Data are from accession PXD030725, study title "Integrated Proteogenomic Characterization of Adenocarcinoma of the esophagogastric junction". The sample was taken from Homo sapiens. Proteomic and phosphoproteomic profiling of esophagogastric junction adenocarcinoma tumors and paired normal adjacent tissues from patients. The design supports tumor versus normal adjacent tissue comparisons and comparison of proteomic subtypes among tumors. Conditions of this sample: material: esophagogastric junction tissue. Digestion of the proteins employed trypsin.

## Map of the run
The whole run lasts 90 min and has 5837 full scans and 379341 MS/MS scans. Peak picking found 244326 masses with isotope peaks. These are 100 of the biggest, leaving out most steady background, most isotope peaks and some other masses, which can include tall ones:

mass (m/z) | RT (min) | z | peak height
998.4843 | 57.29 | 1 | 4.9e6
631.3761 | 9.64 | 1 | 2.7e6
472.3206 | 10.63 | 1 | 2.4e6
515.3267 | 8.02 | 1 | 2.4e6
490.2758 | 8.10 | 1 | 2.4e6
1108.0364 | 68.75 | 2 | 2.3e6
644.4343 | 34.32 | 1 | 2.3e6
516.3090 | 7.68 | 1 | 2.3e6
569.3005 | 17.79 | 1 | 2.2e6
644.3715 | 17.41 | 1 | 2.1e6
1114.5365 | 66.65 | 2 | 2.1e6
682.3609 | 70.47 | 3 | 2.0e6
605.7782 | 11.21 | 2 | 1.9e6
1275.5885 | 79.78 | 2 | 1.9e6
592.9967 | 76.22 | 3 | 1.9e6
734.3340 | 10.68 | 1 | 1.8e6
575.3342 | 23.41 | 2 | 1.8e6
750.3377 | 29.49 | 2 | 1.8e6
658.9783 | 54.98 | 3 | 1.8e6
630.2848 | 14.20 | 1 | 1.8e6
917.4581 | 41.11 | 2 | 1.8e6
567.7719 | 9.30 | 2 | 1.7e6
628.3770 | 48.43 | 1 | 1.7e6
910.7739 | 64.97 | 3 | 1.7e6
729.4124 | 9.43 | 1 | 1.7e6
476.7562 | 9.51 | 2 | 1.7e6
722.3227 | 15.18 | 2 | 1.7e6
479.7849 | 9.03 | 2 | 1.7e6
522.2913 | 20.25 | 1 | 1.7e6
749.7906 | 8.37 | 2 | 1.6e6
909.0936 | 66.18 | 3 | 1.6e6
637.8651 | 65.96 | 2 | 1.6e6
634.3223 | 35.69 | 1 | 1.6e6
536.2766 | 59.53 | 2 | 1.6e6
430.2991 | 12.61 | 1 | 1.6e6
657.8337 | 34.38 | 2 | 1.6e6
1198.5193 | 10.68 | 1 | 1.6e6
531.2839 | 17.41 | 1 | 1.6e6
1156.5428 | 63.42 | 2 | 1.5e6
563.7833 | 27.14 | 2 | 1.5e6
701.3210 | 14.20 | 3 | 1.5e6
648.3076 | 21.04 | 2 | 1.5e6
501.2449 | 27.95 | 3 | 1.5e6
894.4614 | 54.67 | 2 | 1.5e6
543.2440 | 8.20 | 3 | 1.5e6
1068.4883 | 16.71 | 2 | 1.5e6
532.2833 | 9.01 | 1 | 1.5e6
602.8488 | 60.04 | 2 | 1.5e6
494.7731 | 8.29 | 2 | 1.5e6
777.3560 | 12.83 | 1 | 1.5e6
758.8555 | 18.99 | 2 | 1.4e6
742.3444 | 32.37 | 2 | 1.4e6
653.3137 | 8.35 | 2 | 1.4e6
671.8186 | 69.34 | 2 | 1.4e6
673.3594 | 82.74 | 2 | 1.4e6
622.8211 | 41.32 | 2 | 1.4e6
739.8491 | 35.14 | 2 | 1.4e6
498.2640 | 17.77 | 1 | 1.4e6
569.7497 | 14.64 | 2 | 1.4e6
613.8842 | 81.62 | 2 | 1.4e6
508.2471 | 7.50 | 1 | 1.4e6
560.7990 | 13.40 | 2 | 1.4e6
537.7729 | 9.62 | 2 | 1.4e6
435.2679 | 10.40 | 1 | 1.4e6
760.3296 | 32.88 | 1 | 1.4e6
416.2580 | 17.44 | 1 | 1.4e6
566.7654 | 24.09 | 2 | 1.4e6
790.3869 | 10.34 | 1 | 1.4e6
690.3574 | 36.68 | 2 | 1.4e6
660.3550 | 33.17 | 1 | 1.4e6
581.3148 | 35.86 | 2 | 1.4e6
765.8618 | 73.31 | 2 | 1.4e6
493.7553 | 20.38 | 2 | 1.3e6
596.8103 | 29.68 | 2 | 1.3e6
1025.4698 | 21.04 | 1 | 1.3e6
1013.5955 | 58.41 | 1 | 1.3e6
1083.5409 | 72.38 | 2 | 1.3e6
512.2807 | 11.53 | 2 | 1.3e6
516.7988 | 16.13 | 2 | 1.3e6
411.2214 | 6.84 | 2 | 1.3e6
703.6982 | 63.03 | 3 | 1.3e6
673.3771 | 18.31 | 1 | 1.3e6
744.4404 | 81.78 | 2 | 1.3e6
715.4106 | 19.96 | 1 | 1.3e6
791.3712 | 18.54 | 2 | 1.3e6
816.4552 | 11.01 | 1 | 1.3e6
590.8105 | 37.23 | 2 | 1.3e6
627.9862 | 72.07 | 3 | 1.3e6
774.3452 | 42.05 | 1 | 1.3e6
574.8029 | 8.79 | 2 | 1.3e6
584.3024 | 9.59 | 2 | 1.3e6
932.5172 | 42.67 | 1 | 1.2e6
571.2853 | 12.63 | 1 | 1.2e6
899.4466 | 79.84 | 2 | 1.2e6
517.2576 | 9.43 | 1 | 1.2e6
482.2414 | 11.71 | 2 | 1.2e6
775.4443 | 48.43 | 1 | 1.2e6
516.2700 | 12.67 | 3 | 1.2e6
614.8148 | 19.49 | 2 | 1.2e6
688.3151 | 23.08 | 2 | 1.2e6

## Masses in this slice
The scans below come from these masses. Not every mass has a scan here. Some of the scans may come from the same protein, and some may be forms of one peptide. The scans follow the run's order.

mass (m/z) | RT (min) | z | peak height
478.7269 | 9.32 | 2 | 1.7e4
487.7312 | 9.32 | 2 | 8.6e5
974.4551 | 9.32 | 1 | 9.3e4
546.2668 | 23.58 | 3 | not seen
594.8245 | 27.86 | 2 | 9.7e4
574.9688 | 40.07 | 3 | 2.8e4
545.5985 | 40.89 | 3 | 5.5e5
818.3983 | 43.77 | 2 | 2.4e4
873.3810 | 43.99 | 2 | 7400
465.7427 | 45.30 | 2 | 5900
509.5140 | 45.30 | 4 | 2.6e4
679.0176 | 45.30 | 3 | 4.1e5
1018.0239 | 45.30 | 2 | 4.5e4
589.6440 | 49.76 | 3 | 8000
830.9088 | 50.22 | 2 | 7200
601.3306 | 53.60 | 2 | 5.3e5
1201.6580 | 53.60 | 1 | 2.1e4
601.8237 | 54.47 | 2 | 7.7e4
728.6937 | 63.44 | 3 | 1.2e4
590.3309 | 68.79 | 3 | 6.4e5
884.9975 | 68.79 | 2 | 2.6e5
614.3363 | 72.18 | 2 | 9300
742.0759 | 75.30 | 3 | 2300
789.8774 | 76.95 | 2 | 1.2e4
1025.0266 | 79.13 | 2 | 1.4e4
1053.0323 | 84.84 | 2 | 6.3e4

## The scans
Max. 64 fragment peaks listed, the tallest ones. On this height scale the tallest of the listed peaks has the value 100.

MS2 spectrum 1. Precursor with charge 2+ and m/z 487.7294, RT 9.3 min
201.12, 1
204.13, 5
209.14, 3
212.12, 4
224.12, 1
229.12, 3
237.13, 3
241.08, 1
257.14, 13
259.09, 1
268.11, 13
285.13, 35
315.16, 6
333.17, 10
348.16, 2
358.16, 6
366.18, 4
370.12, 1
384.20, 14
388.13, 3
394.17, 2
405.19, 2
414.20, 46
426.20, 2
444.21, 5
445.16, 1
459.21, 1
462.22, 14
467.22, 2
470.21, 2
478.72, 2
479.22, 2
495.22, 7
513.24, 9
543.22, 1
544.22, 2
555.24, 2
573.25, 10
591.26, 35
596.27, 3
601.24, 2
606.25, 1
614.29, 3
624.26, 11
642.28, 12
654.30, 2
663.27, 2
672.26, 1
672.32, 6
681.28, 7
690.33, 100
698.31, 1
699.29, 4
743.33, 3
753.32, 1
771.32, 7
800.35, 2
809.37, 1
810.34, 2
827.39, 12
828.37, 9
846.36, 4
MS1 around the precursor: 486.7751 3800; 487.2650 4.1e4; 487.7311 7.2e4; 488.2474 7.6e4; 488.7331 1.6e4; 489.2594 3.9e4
Marked peaks: y2 +GK = 204.13, y3 +E = 333.17, y4 +E = 462.22, y5 +E = 591.26, y6 +V = 690.33, y7 +H = 827.39, y7^2 = 414.20, b2 +FH = 285.13, b3 +V = 384.20, b4 +E = 513.24, b5 +E = 642.28, b6 +E = 771.32, y3-18 = 315.16, y4-18 = 444.21, y5-18 = 573.25, y6-18 = 672.32, y7-18 = 809.37, y7-18^2 = 405.19, b6-18 = 753.32, b7-18 = 810.34, a2 = 257.14, a5 = 614.29, a6 = 743.33, precursor-18^2 = 478.72, precursor-17^2 = 479.22, internal VE-28 = 201.12, internal HV-28 = 209.14, internal VE = 229.12, internal HV = 237.13, internal EE-18 = 241.08, internal EE = 259.09, internal HVE-18 = 348.16, internal VEE = 358.16, internal HVE = 366.18, internal EEE-18 = 370.12, internal EEE = 388.13, internal EEEG = 445.16, internal HVEE = 495.22
Sequence: FHVEEEGK
Conf.: 99%

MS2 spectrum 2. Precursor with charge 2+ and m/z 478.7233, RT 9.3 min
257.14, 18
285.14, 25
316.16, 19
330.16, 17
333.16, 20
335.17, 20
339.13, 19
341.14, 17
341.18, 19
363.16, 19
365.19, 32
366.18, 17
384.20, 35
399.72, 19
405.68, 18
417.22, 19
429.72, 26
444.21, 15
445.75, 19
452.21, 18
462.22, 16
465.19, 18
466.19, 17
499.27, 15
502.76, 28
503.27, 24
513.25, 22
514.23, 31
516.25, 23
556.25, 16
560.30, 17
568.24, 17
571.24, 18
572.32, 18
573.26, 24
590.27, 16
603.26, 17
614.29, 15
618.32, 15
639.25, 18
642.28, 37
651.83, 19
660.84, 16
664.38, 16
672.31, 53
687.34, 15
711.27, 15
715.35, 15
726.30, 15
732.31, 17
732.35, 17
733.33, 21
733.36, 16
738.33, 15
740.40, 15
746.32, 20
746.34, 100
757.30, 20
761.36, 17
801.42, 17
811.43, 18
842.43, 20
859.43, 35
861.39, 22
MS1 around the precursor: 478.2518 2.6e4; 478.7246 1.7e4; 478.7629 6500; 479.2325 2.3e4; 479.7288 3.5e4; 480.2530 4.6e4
Marked peaks: y4 = 444.21, y5 +E = 573.26, y6 +V = 672.31, b2 +FH = 285.14, b3 +V = 384.20, b4 +E = 513.25, b5 +E = 642.28, b7^2 +E[Dehydrated]G = 405.68, a2 = 257.14
Sequence: FHVEEE[Dehydrated]GK
Conf.: 35%
Competing matches: FHVEE[Dehydrated]EGK (prob. 25%); FHVE[Dehydrated]EEGK (prob. 15%); other (prob. 25%)
Same sequence; the site is what is uncertain.

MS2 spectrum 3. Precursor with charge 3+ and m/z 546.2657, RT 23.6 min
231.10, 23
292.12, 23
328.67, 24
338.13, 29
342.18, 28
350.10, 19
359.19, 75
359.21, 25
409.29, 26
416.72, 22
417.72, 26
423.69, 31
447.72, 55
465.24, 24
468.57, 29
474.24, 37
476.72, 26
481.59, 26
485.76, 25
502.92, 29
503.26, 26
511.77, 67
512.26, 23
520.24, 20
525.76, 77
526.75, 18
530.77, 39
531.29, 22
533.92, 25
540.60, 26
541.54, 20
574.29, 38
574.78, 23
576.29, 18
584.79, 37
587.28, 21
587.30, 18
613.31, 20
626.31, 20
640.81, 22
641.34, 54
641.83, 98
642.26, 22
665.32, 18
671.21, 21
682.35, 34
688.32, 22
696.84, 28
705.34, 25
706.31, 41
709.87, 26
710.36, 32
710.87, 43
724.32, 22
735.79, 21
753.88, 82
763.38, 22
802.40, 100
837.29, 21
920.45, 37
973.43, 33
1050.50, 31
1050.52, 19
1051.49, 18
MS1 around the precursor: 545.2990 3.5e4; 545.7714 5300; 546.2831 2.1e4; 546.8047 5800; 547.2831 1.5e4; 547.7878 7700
Marked peaks: y3 +PDK = 359.19, y5 +PM = 587.28, y11^2 = 584.79, y12^2 +L = 641.34, y13^2 +H = 709.87, b6 = 682.35, b8^2 +PD = 447.72, b10 +GV = 1050.52, b10^2 = 525.76, b11^2 +P = 574.29, b13^2 +MP = 688.32, y11-17^2 = 576.29, b3-18 = 338.13, b6-17 = 665.32, precursor-17^3 = 540.60
Sequence: MSHLGRPDGVPMPDK
Conf.: 99%

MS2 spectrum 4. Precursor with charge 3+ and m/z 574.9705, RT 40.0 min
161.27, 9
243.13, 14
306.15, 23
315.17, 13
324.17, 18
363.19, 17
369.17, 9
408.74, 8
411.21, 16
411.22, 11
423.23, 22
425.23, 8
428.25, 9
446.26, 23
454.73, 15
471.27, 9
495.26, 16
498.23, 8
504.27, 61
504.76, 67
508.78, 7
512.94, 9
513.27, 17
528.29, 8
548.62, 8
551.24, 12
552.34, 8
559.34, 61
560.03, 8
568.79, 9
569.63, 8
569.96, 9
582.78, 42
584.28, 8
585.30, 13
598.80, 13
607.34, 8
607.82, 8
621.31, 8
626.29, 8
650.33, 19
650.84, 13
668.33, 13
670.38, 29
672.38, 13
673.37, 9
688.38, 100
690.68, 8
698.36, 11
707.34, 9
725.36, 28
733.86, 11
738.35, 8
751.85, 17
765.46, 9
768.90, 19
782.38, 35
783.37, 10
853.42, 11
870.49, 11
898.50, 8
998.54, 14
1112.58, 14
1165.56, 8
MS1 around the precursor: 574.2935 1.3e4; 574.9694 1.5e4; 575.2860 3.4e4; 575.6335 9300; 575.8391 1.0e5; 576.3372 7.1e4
Marked peaks: y4 = 446.26, y5 +L = 559.34, y6 +E = 688.38, y8 +S[Dehydrated]L = 870.49, y9^2 +A = 471.27, y10 +G = 998.54, y11^2 +G = 528.29, y12 +G = 1112.58, y14^2 +ST = 650.84, y16^2 +HV = 768.90, y16^3 = 512.94, b3 +VSH = 324.17, b4 +V = 423.23, b7 +STG = 668.33, b8 +G = 725.36, b8^2 = 363.19, b9 +G = 782.38, b10 +A = 853.42, b13^2 +S[Dehydrated]LE = 582.78, y3-18 = 315.17, y4-18 = 428.25, y6-18 = 670.38, y13-17^2 = 598.80, b3-18 = 306.15, b7-18 = 650.33, b8-18 = 707.34, internal LE = 243.13, internal S[Dehydrated]LEL = 425.23
Sequence: VSHVSTGGGAS[Dehydrated]LELLEGK
Conf.: 85%
Competing matches: other (prob. 15%)

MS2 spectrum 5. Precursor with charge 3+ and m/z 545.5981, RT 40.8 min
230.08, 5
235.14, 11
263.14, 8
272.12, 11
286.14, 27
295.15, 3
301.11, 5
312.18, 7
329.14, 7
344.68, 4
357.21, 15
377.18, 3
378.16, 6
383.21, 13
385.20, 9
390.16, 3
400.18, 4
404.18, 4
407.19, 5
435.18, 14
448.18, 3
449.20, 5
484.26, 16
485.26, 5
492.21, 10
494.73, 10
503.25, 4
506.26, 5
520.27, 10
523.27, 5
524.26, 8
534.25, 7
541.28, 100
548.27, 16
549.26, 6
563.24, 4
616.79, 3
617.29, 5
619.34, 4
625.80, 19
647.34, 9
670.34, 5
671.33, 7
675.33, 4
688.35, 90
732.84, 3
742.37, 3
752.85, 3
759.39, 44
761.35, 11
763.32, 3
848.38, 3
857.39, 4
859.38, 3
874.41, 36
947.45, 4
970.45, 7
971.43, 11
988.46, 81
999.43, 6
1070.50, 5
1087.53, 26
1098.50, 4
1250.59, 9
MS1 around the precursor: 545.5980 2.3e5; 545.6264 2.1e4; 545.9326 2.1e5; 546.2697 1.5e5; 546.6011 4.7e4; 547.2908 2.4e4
Marked peaks: y2 +HR = 312.18, y3 +A = 383.21, y4 +T = 484.26, y5 +G = 541.28, y6 +F = 688.35, y6^2 = 344.68, y7 +A = 759.39, y8 +D = 874.41, y9 +N = 988.46, y9^2 = 494.73, y10 +V = 1087.53, y11 +Y = 1250.59, y11^2 = 625.80, y12^2 +V = 675.33, y13^2 +D = 732.84, y14^2 +G = 761.35, b3 +LGD = 286.14, b4 +V = 385.20, b5 +Y = 548.27, b6 +V = 647.34, b9 +NDA = 947.45, y2-17 = 295.15, y5-18 = 523.27, y5-17 = 524.26, y6-18 = 670.34, y6-17 = 671.33, y7-17 = 742.37, y8-17 = 857.39, y9-18 = 970.45, y9-17 = 971.43, y10-17 = 1070.50, y11-18^2 = 616.79, y11-17^2 = 617.29, y14-17^2 = 752.85, b8-17 = 859.38, a4 = 357.21, a5 = 520.27, a6 = 619.34, internal ND = 230.08, internal VY-28 = 235.14, internal VY = 263.14, internal GDV = 272.12, internal NDA = 301.11, internal VND = 329.14, internal YVN = 377.18, internal DVY = 378.16, internal VNDA = 400.18, internal GDVY = 435.18, internal NDAF = 448.18, internal YVND = 492.21
Sequence: LGDVYVNDAFGTAHR
Conf.: 99%

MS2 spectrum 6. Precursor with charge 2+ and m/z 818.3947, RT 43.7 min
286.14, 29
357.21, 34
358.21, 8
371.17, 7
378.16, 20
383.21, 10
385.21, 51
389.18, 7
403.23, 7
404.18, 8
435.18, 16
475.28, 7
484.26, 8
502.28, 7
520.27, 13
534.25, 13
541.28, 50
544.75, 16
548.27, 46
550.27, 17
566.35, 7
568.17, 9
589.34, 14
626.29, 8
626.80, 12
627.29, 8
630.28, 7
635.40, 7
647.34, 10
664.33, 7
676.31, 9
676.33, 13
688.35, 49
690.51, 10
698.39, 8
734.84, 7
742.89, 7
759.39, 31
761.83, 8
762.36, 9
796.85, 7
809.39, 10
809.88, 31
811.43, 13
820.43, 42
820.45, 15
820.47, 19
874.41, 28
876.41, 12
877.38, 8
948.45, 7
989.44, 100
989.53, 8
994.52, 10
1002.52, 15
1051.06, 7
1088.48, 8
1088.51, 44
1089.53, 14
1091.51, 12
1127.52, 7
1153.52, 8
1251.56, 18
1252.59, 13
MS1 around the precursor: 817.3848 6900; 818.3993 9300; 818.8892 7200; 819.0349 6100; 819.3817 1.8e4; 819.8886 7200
Against scan 5, this peptide measures about 1.00 Da heavier. The peaks in common include scan 5's b5, b6, y3, y4, y5, y6, y7 and y8. Shifted by that mass, divided by the ion's charge: scan 5's y9 to 989.44, y10 to 1088.51, y11^2 to 626.29.
Marked peaks: y3 +AHR = 383.21, y4 +T = 484.26, y5 +G = 541.28, y6 +F = 688.35, y7 +A = 759.39, y8 +D = 874.41, y9 +N[Deamidated] = 989.44, y10 +V = 1088.51, y10^2 = 544.75, y11 +Y = 1251.56, y11^2 = 626.29, b3 +LGD = 286.14, b4 +V = 385.21, b5 +Y = 548.27, b6 +V = 647.34, b7 +N[Deamidated] = 762.36, b8 +D = 877.38, a4 = 357.21, a5 = 520.27, precursor-18^2 = 809.39, precursor-17^2 = 809.88, internal DVY = 378.16, internal GDVY = 435.18
Sequence: LGDVYVN[Deamidated]DAFGTAHR
Conf.: 99%

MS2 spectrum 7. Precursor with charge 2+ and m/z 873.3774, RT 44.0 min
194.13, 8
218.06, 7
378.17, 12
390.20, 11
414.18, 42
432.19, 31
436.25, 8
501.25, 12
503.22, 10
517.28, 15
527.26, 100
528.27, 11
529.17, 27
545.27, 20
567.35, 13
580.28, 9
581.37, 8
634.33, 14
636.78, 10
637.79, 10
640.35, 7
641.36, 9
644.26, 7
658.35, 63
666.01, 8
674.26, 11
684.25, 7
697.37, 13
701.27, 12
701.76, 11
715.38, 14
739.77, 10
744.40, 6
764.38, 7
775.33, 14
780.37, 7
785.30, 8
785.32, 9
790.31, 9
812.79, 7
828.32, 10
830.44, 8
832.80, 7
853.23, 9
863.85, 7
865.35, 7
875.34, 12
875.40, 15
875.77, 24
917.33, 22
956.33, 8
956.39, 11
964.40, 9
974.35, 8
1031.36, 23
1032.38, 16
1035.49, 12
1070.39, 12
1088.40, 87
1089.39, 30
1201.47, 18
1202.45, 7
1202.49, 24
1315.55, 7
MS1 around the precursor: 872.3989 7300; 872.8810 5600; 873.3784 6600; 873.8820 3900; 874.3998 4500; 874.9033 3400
Marked peaks: y3 +C[Carbamidomethyl]AK = 378.17, y4 +C[Trioxidation] = 529.17, y6 +AT = 701.27, y8 +DT = 917.33, y9 +G = 974.35, y10 +G = 1031.36, y11 +G = 1088.40, y12 +I = 1201.47, b2 +GC[Carbamidomethyl] = 218.06, b4 +IT = 432.19, b5 +I = 545.27, b6 +I = 658.35, b7 +G = 715.38, y9-18 = 956.33, y11-18 = 1070.39, b4-18 = 414.18, b5-18 = 527.26, b6-18 = 640.35, b7-18 = 697.37, a5 = 517.28
Sequence: GC[Carbamidomethyl]ITIIGGGDTATC[Trioxidation]C[Carbamidomethyl]AK
Conf.: 90%

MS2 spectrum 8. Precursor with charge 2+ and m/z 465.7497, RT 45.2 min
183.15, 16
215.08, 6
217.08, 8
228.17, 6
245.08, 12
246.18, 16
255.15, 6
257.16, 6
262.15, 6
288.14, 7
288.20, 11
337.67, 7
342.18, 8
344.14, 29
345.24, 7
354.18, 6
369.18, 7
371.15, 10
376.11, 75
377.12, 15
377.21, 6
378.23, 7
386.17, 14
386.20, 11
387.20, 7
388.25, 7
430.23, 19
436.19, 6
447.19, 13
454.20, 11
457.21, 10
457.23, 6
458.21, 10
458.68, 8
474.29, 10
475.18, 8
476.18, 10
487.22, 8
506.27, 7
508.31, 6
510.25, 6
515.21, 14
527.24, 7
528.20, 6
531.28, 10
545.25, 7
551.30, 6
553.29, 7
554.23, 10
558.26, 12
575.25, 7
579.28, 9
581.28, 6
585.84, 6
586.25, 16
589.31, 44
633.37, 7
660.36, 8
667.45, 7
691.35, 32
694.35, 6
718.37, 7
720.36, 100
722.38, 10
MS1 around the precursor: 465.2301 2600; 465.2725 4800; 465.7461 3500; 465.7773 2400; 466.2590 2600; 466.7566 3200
Marked peaks: y2 +VK = 246.18, y3 +V = 345.24, y4 +E = 474.29, y6 +MD = 720.36, b3 +[Delta:H(2)C(2)]-ALM = 342.18, b4 +D = 457.21, y2-18 = 228.17, a2 = 183.15, internal DEV = 344.14, internal MDE = 376.11
Sequence: [Delta:H(2)C(2)]-ALMDEVVK
Conf.: 90%

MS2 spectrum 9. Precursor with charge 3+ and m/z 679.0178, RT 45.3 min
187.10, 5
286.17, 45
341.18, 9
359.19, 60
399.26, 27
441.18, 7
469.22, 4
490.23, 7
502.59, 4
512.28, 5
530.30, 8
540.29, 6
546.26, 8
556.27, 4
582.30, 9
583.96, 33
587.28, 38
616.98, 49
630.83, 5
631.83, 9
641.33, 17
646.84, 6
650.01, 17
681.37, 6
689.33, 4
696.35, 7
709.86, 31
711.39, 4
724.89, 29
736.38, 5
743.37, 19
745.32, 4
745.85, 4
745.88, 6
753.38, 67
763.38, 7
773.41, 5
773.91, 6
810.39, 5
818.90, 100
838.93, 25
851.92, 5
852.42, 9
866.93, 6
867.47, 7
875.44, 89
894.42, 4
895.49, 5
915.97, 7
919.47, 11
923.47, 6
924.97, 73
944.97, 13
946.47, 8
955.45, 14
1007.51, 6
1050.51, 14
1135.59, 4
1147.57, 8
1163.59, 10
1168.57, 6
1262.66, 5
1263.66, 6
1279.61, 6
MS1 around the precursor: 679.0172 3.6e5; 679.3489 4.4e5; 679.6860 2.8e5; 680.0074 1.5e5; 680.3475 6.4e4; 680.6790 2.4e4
Against scan 3, this peptide measures about 398.26 Da heavier. Shared peaks include scan 3's y3, y5, y12^2 and y13^2. Moved by the same mass, divided by the ion's charge: that scan's b8^2 to 646.84 (b12^2 here), b10^2 to 724.89 (b14^2 here), b11^2 to 773.41 (b15^2 here).
Marked peaks: y3 +PDK = 359.19, y4 +M = 490.23, y5 +P = 587.28, y7 +GV = 743.37, y9 +PD = 955.45, y11 +GR = 1168.57, y12^2 +L = 641.33, y13^2 +H = 709.86, y14^2 +S = 753.38, y15^2 +M = 818.90, y16^2 +L = 875.44, y16^3 = 583.96, y17^2 +V = 924.97, y17^3 = 616.98, y18^3 +V = 650.01, b2 +SV = 187.10, b3 +V = 286.17, b4 +L = 399.26, b5 +M = 530.30, b8 +SHL = 867.47, b12^2 = 646.84, b14^2 +GV = 724.89, b15^2 +P = 773.41, b16^2 +M = 838.93, b18^2 +PD = 944.97, y3-18 = 341.18, y9-18^2 = 469.22, y16-17^2 = 866.93, y17-18^2 = 915.97, b5-18 = 512.28, b7-18 = 736.38, internal PMPD = 441.18, b15^2 iso1 = 773.91
Sequence: SVVLMSHLGRPDGVPMPDK
Conf.: 99%

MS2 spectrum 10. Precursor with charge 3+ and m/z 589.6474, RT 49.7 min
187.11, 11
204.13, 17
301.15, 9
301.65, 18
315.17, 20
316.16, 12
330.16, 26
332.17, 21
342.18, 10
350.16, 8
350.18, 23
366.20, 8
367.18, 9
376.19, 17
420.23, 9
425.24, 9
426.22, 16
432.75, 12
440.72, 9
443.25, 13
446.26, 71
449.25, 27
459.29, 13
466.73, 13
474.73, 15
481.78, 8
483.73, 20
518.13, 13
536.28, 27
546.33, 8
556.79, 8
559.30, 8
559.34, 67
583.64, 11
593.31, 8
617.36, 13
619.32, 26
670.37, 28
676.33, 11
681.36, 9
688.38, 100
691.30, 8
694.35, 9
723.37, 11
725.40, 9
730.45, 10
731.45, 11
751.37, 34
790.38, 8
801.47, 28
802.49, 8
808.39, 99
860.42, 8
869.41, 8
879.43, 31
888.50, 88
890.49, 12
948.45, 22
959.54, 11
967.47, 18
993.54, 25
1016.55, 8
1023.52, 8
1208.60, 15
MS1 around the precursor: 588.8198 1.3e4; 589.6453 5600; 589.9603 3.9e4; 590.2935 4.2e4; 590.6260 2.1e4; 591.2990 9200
Compared with scan 4, the neutral mass is about 44.03 Da heavier. Recurring here: scan 4's y4, y5 and y6.
Marked peaks: y2 +GK = 204.13, y4 +LE = 446.26, y5 +L = 559.34, y6 +E = 688.38, y7 +L = 801.47, y8 +S = 888.50, y9 +A = 959.54, y10 +G = 1016.55, b3 +[Delta:H(2)C(2)]-VSH = 350.18, b4 +V = 449.25, b5 +S = 536.28, b7 +TG = 694.35, b8 +G = 751.37, b8^2 = 376.19, b9 +G = 808.39, b10 +A = 879.43, b11^2 +S = 483.73, b13 +LE = 1208.60, y3-18 = 315.17, y6-18 = 670.37, y12-18^2 = 556.79, b3-18 = 332.17, b6-18 = 619.32, b7-18 = 676.33, b8-18^2 = 367.18, b9-18 = 790.38, b11-18 = 948.45, b11-18^2 = 474.73, a8 = 723.37, precursor-18^3 = 583.64, internal SLEL = 443.25
Sequence: [Delta:H(2)C(2)]-VSHVSTGGGASLELLEGK
Conf.: 85%
Competing matches: other (prob. 15%)

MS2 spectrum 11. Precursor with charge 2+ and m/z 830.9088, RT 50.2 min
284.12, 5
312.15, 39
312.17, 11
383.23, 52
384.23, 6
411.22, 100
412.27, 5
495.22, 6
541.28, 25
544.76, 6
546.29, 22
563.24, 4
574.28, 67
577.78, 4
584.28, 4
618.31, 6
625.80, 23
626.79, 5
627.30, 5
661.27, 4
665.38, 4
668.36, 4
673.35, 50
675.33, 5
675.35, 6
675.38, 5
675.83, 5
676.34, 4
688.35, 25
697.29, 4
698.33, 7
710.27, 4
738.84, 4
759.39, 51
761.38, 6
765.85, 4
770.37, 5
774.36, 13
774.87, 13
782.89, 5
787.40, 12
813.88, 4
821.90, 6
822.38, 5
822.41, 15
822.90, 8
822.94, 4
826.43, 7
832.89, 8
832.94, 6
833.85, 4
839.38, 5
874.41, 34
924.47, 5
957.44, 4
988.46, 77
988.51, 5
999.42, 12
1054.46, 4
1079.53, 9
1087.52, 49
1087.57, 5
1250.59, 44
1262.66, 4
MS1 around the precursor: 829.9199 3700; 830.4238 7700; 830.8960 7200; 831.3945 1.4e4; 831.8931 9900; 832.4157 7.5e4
Compared with scan 5, the neutral mass is about 26.03 Da heavier. Recurring here: scan 5's y6, y7, y8, y9, y10, y11, y11^2 and y12^2. Shifted by that mass: that scan's b6 to 673.35.
Marked peaks: y2 +HR = 312.17, y5 +GTA = 541.28, y6 +F = 688.35, y7 +A = 759.39, y8 +D = 874.41, y9 +N = 988.46, y10 +V = 1087.52, y11 +Y = 1250.59, y11^2 = 625.80, y12^2 +V = 675.33, b3 +[Delta:H(2)C(2)]-LGD = 312.15, b4 +V = 411.22, b5 +Y = 574.28, b6 +V = 673.35, b7 +N = 787.40, b7-17 = 770.37, a4 = 383.23, a5 = 546.29, precursor-18^2 = 821.90, precursor-17^2 = 822.38, y12^2 iso1 = 675.83
Sequence: [Delta:H(2)C(2)]-LGDVYVNDAFGTAHR
Conf.: 70%
Competing matches: other (prob. 30%)

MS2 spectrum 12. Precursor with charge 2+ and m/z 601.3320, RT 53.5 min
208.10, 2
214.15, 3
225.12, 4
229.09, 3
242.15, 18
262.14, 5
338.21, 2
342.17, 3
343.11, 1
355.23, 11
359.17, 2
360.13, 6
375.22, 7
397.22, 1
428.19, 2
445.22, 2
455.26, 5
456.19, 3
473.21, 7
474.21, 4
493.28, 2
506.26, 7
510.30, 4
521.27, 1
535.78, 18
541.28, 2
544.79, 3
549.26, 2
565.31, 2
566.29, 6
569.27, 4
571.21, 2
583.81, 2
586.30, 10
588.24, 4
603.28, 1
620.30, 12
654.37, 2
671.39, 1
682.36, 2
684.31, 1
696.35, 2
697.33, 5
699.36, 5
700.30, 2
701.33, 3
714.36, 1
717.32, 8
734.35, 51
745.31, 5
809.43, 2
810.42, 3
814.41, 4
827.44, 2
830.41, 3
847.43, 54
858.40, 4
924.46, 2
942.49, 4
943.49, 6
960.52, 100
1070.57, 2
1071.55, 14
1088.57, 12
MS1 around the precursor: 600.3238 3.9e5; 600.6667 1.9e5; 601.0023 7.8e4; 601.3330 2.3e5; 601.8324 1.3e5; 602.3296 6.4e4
Marked peaks: y2 +DK = 262.14, y3 +L = 375.22, y4 +M = 506.26, y5 +N = 620.30, y6 +N = 734.35, y7 +I = 847.43, y8 +L = 960.52, y9 +Q = 1088.57, y9^2 = 544.79, b2 +IQ = 242.15, b3 +L = 355.23, b7 = 827.44, y5-17 = 603.28, y6-17 = 717.32, y7-17 = 830.41, y8-17 = 943.49, y9-18 = 1070.57, y9-17 = 1071.55, y9-18^2 = 535.78, b2-17 = 225.12, b3-17 = 338.21, b7-18 = 809.43, b7-17 = 810.42, a2 = 214.15, internal NN = 229.09, internal INN = 342.17, internal NML = 359.17, internal NNM = 360.13, internal LINN = 455.26, internal INNM = 473.21
Sequence: IQLINNMLDK
Conf.: 99%

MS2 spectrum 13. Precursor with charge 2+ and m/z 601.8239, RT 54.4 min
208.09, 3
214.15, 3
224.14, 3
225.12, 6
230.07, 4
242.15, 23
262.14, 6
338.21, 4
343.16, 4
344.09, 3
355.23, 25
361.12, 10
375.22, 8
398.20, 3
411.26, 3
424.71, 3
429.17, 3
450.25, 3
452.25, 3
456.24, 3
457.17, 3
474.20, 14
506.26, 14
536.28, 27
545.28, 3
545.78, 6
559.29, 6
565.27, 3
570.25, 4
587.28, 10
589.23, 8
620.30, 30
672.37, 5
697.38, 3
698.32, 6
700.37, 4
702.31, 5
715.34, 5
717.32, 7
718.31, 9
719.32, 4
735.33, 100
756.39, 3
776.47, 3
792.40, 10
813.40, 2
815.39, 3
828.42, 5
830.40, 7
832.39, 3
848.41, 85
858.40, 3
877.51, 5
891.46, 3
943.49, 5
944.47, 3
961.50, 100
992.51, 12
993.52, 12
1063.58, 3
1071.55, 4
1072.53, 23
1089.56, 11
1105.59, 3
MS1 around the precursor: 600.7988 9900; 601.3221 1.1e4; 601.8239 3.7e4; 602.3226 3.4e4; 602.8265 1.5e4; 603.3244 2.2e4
Compared with scan 12, the neutral mass is about 0.98 Da heavier. Shared peaks include scan 12's b2, b3, y2, y3, y4 and y5. Moved by the same mass: that scan's b7 to 828.42, y6 to 735.33, y7 to 848.41, y8 to 961.50, y9 to 1089.56.
Marked peaks: y2 +DK = 262.14, y3 +L = 375.22, y4 +M = 506.26, y5 +N = 620.30, y6 +N[Deamidated] = 735.33, y7 +I = 848.41, y7^2 = 424.71, y8 +L = 961.50, y9 +Q = 1089.56, y9^2 = 545.28, b2 +IQ = 242.15, b3 +L = 355.23, b6 +IN[Deamidated]N = 697.38, b7 +M = 828.42, y6-18 = 717.32, y6-17 = 718.31, y7-18 = 830.40, y8-18 = 943.49, y8-17 = 944.47, y9-18 = 1071.55, y9-17 = 1072.53, y9-18^2 = 536.28, b2-18 = 224.14, b2-17 = 225.12, b3-17 = 338.21, a2 = 214.15, internal N[Deamidated]N = 230.07, internal IN[Deamidated]N = 343.16, internal LIN[Deamidated]N = 456.24, internal IN[Deamidated]NM = 474.20
Sequence: IQLIN[Deamidated]NMLDK
Conf.: 98%

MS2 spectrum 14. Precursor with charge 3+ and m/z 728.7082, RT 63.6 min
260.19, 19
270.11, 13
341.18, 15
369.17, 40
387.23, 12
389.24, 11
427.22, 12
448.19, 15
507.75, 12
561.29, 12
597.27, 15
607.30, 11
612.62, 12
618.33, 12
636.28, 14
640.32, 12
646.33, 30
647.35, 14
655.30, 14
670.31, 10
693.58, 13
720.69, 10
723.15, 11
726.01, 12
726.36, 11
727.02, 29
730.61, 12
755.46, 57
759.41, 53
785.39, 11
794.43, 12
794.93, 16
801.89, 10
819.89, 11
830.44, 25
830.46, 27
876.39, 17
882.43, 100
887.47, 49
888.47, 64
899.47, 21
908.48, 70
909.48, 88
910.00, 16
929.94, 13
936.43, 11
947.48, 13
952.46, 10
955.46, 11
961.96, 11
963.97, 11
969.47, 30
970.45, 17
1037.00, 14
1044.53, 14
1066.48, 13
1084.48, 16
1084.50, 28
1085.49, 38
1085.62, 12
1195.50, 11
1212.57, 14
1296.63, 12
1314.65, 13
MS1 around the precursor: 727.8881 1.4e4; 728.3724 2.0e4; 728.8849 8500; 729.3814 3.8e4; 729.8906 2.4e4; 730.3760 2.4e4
Marked peaks: y2 +LK = 260.19, y3 +E = 389.24, y7 = 755.46, y14^2 = 794.43, y16^2 +PM = 908.48, b3 +PDG = 270.11, b4 +V = 369.17, b6 +PM = 597.27, y16-18^2 = 899.47, y14^2 iso1 = 794.93
Sequence: PDGVPMPDKYSLEPVAVELK
Conf.: 85%
Competing matches: other (prob. 15%)

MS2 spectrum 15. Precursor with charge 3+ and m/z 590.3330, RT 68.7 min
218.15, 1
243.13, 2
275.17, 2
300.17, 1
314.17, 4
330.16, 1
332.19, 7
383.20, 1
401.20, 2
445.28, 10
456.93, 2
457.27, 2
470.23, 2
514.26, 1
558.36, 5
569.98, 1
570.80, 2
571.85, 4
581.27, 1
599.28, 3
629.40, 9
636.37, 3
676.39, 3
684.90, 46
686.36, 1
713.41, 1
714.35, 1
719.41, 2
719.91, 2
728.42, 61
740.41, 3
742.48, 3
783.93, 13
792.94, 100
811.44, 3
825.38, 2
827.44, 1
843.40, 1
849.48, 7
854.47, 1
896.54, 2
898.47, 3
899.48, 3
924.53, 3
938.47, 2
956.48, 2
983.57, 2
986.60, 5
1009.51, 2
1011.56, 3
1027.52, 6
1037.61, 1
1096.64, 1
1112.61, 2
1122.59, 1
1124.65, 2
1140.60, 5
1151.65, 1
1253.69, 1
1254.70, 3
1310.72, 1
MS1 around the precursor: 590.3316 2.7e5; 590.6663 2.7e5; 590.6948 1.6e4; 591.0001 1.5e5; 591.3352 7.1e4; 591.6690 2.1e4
Marked peaks: y2 +AK = 218.15, y3 +G = 275.17, y4 +G = 332.19, y5 +L = 445.28, y6 +I = 558.36, y7 +A = 629.40, y8 +L = 742.48, y10 +PF = 986.60, y11^2 +R = 571.85, y12^2 +E = 636.37, y13^2 +P = 684.90, y14^2 +S = 728.42, y15^2 +E = 792.94, y16^2 +L = 849.48, b3 +ALE = 314.17, b4 +S = 401.20, b9 = 1027.52, b9^2 = 514.26, b10 +L = 1140.60, b10^2 = 570.80, b13^2 +AIL = 719.41, y13-17^2 = 676.39, y14-17^2 = 719.91, y15-18^2 = 783.93, b9-18 = 1009.51, b10-18 = 1122.59, a10 = 1112.61, internal LE = 243.13, internal PER = 383.20, internal SPER = 470.23, internal PERPFL = 740.41
Sequence: ALESPERPFLAILGGAK
Conf.: 99%

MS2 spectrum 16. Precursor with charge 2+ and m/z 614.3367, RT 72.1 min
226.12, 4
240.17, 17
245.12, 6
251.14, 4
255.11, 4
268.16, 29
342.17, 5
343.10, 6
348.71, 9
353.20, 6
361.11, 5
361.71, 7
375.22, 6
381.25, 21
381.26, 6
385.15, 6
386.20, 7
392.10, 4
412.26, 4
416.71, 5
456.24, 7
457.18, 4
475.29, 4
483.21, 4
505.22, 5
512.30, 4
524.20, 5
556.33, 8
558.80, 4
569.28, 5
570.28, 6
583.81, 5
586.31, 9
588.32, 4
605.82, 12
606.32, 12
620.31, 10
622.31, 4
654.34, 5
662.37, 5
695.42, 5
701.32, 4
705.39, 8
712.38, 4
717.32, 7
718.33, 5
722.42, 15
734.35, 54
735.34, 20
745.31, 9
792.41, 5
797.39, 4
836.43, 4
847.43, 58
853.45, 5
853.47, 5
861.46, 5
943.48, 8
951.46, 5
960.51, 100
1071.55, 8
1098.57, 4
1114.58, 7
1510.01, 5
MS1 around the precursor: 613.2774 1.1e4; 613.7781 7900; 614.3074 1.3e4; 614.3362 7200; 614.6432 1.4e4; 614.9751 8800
Against scan 12, the neutral mass is about 26.01 Da heavier. The peaks in common include that scan's y3, y5, y6, y7 and y8. Shifted by that mass: that scan's b2 to 268.16, b3 to 381.25, b7 to 853.45.
Marked peaks: y3 +LDK = 375.22, y5 +NM = 620.31, y6 +N = 734.35, y7 +I = 847.43, y8 +L = 960.51, b2 +[Delta:H(2)C(2)]-IQ = 268.16, b3 +L = 381.25, b6 +INN = 722.42, b7 +M = 853.45, y2-17 = 245.12, y6-17 = 717.32, y8-17 = 943.48, y9-17 = 1071.55, b2-17 = 251.14, b6-17 = 705.39, b7-17 = 836.43, a2 = 240.17, precursor-17^2 = 605.82, precursor-17^2 iso1 = 606.32
Sequence: [Delta:H(2)C(2)]-IQLINNMLDK
Conf.: 65%
Competing matches: other (prob. 35%)

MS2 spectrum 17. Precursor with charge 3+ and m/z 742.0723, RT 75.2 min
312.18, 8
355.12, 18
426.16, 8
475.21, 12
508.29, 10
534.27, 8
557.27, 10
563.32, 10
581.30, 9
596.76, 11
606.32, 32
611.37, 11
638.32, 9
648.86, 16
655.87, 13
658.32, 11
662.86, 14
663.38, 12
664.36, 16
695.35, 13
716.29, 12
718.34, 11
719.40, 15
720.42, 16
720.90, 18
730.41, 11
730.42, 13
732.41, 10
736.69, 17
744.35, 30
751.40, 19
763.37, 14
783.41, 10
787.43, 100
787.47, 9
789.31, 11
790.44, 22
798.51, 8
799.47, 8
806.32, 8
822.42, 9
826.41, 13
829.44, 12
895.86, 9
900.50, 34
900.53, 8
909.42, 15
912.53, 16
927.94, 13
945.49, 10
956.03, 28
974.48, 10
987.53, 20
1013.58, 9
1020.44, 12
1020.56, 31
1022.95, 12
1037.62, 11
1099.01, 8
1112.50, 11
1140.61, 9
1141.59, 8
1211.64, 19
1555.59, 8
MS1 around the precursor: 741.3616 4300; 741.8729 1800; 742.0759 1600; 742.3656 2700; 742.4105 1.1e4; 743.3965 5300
Compared with scan 15, this peptide measures about 455.22 Da heavier. The peaks in common include that scan's b10 and b13^2. Moved by the same mass, divided by the ion's charge: that scan's y11^2 to 799.47 (y15^2 here), y13^2 to 912.53 (y17^2 here), y14^2 to 956.03 (y18^2 here), y15^2 to 1020.56 (y19^2 here).
Marked peaks: y7 = 730.41, y8 +G = 787.43, y9 +L = 900.53, y15^2 = 799.47, y17^2 +PE = 912.53, y18^2 +S = 956.03, y19^2 +E = 1020.56, b7 = 783.41, b10 +PFL = 1140.61, b11 +A = 1211.64, b11^2 = 606.32, b12^2 +I = 662.86, b13^2 +L = 719.40
Sequence: ALESPERPFLAILGGAK[Acetyl]VADK
Conf.: 70%
Competing matches: ALESPERPFLAILGGAKVADK[Acetyl] (prob. 15%); other (prob. 15%)
Same sequence; the site is what is uncertain.

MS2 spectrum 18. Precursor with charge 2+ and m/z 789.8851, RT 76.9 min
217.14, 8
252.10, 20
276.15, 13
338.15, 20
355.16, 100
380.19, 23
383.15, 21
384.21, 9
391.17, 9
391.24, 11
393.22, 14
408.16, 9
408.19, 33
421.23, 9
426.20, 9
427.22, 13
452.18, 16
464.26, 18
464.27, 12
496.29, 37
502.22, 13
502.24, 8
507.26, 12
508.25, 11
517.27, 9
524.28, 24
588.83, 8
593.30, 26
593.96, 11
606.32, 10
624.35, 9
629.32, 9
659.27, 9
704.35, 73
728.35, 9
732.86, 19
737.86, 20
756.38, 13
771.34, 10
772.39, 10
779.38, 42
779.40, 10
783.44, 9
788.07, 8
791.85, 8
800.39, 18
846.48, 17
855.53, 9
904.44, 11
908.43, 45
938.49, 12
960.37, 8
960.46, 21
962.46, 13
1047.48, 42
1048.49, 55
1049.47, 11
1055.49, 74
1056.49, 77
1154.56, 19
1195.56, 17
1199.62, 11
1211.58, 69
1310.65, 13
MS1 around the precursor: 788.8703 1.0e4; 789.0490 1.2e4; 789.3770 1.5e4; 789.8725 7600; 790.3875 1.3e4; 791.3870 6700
Marked peaks: y3 +FAR = 393.22, y4 +A = 464.26, y5 +E = 593.30, y6 +W = 779.38, y7 +E = 908.43, y8 +F = 1055.49, y9 +V = 1154.56, y10 +G = 1211.58, y11 +V = 1310.65, y12^2 +P = 704.35, y13^2 +G = 732.86, b6 = 524.28, b8 +FE = 800.39, b3-17 = 252.10, b5-17 = 408.19, b6-17 = 507.26, a6 = 496.29, y8 iso1 = 1056.49
Sequence: NGPVGVFEWEAFAR
Conf.: 99%

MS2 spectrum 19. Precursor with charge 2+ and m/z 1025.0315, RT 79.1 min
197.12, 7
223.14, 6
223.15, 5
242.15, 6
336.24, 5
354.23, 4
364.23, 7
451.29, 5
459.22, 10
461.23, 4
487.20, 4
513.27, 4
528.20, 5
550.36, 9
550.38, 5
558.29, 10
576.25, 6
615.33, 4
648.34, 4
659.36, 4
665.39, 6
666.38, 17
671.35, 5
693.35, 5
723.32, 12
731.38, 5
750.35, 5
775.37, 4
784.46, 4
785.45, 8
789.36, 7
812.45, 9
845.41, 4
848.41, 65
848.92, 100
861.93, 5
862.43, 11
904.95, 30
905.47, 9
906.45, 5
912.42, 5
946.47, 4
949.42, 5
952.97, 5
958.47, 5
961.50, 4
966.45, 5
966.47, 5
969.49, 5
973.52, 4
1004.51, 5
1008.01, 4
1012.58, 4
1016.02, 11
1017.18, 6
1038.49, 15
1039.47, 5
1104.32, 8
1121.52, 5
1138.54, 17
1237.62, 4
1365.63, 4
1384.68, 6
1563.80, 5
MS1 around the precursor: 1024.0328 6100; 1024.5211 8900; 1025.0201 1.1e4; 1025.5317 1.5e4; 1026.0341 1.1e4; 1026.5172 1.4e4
Marked peaks: y4 = 461.23, y6 +FD = 723.32, y8 +DK = 966.45, y10 +TA = 1138.54, y11 +V = 1237.62, y12 +F = 1384.68, y13^2 +D = 750.35, y15^2 +PV = 848.41, y16^2 +L = 904.95, b4 = 451.29, b5 +V = 550.36, b6 +D = 665.39, b7 +F = 812.45, b9 +VT = 1012.58, y8-17 = 949.42, y10-17 = 1121.52, y17-18^2 = 946.47, b2-18 = 223.15, a7 = 784.46, precursor-18^2 = 1016.02, internal PVDF = 459.22, internal PVDFV = 558.29, y15^2 iso1 = 848.92
Sequence: [Delta:H(2)C(2)]-ITLPVDFVTADKFDENAK
Conf.: 90%

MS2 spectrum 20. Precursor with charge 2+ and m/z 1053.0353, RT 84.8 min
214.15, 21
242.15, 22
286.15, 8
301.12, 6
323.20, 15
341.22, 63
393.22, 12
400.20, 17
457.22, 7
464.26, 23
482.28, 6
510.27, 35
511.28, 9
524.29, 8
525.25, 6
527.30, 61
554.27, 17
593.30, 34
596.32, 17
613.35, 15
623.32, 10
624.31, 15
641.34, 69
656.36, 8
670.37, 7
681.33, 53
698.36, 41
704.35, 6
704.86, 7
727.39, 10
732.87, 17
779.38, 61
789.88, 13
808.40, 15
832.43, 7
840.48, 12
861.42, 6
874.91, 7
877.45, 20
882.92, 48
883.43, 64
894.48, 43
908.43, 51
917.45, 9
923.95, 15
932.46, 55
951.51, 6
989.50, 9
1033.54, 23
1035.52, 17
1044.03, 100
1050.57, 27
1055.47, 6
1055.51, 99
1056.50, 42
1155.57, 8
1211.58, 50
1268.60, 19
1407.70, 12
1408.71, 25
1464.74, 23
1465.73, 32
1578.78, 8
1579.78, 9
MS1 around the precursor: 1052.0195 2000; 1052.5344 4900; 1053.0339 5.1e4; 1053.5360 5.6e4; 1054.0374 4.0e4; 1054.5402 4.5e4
Compared with scan 18, the neutral mass is about 526.30 Da heavier. Shared peaks include that scan's y3, y4, y5, y6, y7, y10, y12^2 and y13^2. Shifted by that mass: scan 18's b6 to 1050.57 (b10 here).
Marked peaks: y3 +FAR = 393.22, y4 +A = 464.26, y5 +E = 593.30, y6 +W = 779.38, y7 +E = 908.43, y10 +GVF = 1211.58, y12 +PV = 1407.70, y12^2 = 704.35, y13 +G = 1464.74, y13^2 = 732.87, y14 +N = 1578.78, y14^2 = 789.88, y15^2 +W = 882.92, y16^2 +V = 932.46, b2 +QI = 242.15, b3 +V = 341.22, b4 +W = 527.30, b5 +N = 641.34, b6 +G = 698.36, b8 +PV = 894.48, b9 +G = 951.51, b10 +V = 1050.57, y16-17^2 = 923.95, b3-18 = 323.20, b4-17 = 510.27, b5-18 = 623.32, b5-17 = 624.31, b6-17 = 681.33, b8-17 = 877.45, b10-17 = 1033.54, a2 = 214.15, a5 = 613.35, a6 = 670.37, precursor-18^2 = 1044.03, internal VW = 286.15, internal VWN = 400.20, internal VWNG = 457.22, y12^2 iso1 = 704.86, y15^2 iso1 = 883.43, y14 iso1 = 1579.78
Sequence: QIVWNGPVGVFEWEAFAR
Conf.: 99%

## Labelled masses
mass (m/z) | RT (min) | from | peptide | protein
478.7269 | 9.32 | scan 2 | FHVEEE[Dehydrated]GK (only a guess) | PGK1 (or a close relative), if the peptide is right
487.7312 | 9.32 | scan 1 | FHVEEEGK | PGK1 (or a close relative)
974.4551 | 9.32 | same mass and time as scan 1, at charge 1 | FHVEEEGK | PGK1 (or a close relative)
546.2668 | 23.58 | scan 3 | MSHLGRPDGVPMPDK | PGK1 (or a close relative)
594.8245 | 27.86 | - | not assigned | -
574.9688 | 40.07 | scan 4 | VSHVSTGGGAS[Dehydrated]LELLEGK | PGK1 (or a close relative)
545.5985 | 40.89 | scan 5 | LGDVYVNDAFGTAHR | PGK1 (or a close relative)
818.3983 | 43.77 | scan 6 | LGDVYVN[Deamidated]DAFGTAHR | PGK1 (or a close relative)
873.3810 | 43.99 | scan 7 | GC[Carbamidomethyl]ITIIGGGDTATC[Trioxidation]C[Carbamidomethyl]AK | PGK1
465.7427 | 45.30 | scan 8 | [Delta:H(2)C(2)]-ALMDEVVK | PGK1
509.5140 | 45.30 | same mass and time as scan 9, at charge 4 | SVVLMSHLGRPDGVPMPDK | PGK1
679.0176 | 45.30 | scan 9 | SVVLMSHLGRPDGVPMPDK | PGK1
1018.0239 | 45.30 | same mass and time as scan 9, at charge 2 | SVVLMSHLGRPDGVPMPDK | PGK1
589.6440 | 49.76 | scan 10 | [Delta:H(2)C(2)]-VSHVSTGGGASLELLEGK | PGK1 (or a close relative)
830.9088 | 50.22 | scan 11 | [Delta:H(2)C(2)]-LGDVYVNDAFGTAHR (uncertain) | PGK1 (or a close relative), if the peptide is right
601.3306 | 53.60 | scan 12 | IQLINNMLDK | PGK1
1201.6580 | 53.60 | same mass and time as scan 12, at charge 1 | IQLINNMLDK | PGK1
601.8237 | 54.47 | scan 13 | IQLIN[Deamidated]NMLDK | PGK1
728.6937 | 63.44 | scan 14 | PDGVPMPDKYSLEPVAVELK | PGK1
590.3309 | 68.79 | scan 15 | ALESPERPFLAILGGAK | PGK1
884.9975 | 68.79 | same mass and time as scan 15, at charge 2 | ALESPERPFLAILGGAK | PGK1
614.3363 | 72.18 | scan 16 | [Delta:H(2)C(2)]-IQLINNMLDK (uncertain) | PGK1, if the peptide is right
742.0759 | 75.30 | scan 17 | ALESPERPFLAILGGAK[Acetyl]VADK (site uncertain) | PGK1
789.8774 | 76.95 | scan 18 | NGPVGVFEWEAFAR | PGK1
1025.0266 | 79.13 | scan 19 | [Delta:H(2)C(2)]-ITLPVDFVTADKFDENAK | PGK1
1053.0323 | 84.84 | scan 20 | QIVWNGPVGVFEWEAFAR | PGK1

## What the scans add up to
- Scans 1, 3, 4, 5, 6, 7, 8, 9, 10, 12, 13, 14, 15, 17, 18, 19 and 20: 14 peptides of Phosphoglycerate kinase 1 (PGK1, P00558). These scans cover residues 57-86, 124-131, 157-171, 200-230, 280-297, 333-350, 354-361, 366-382 and 389-406 of its 417 residues. 4 of the peptides could also come from a close relative. Scans 2, 11 and 16 may belong here too.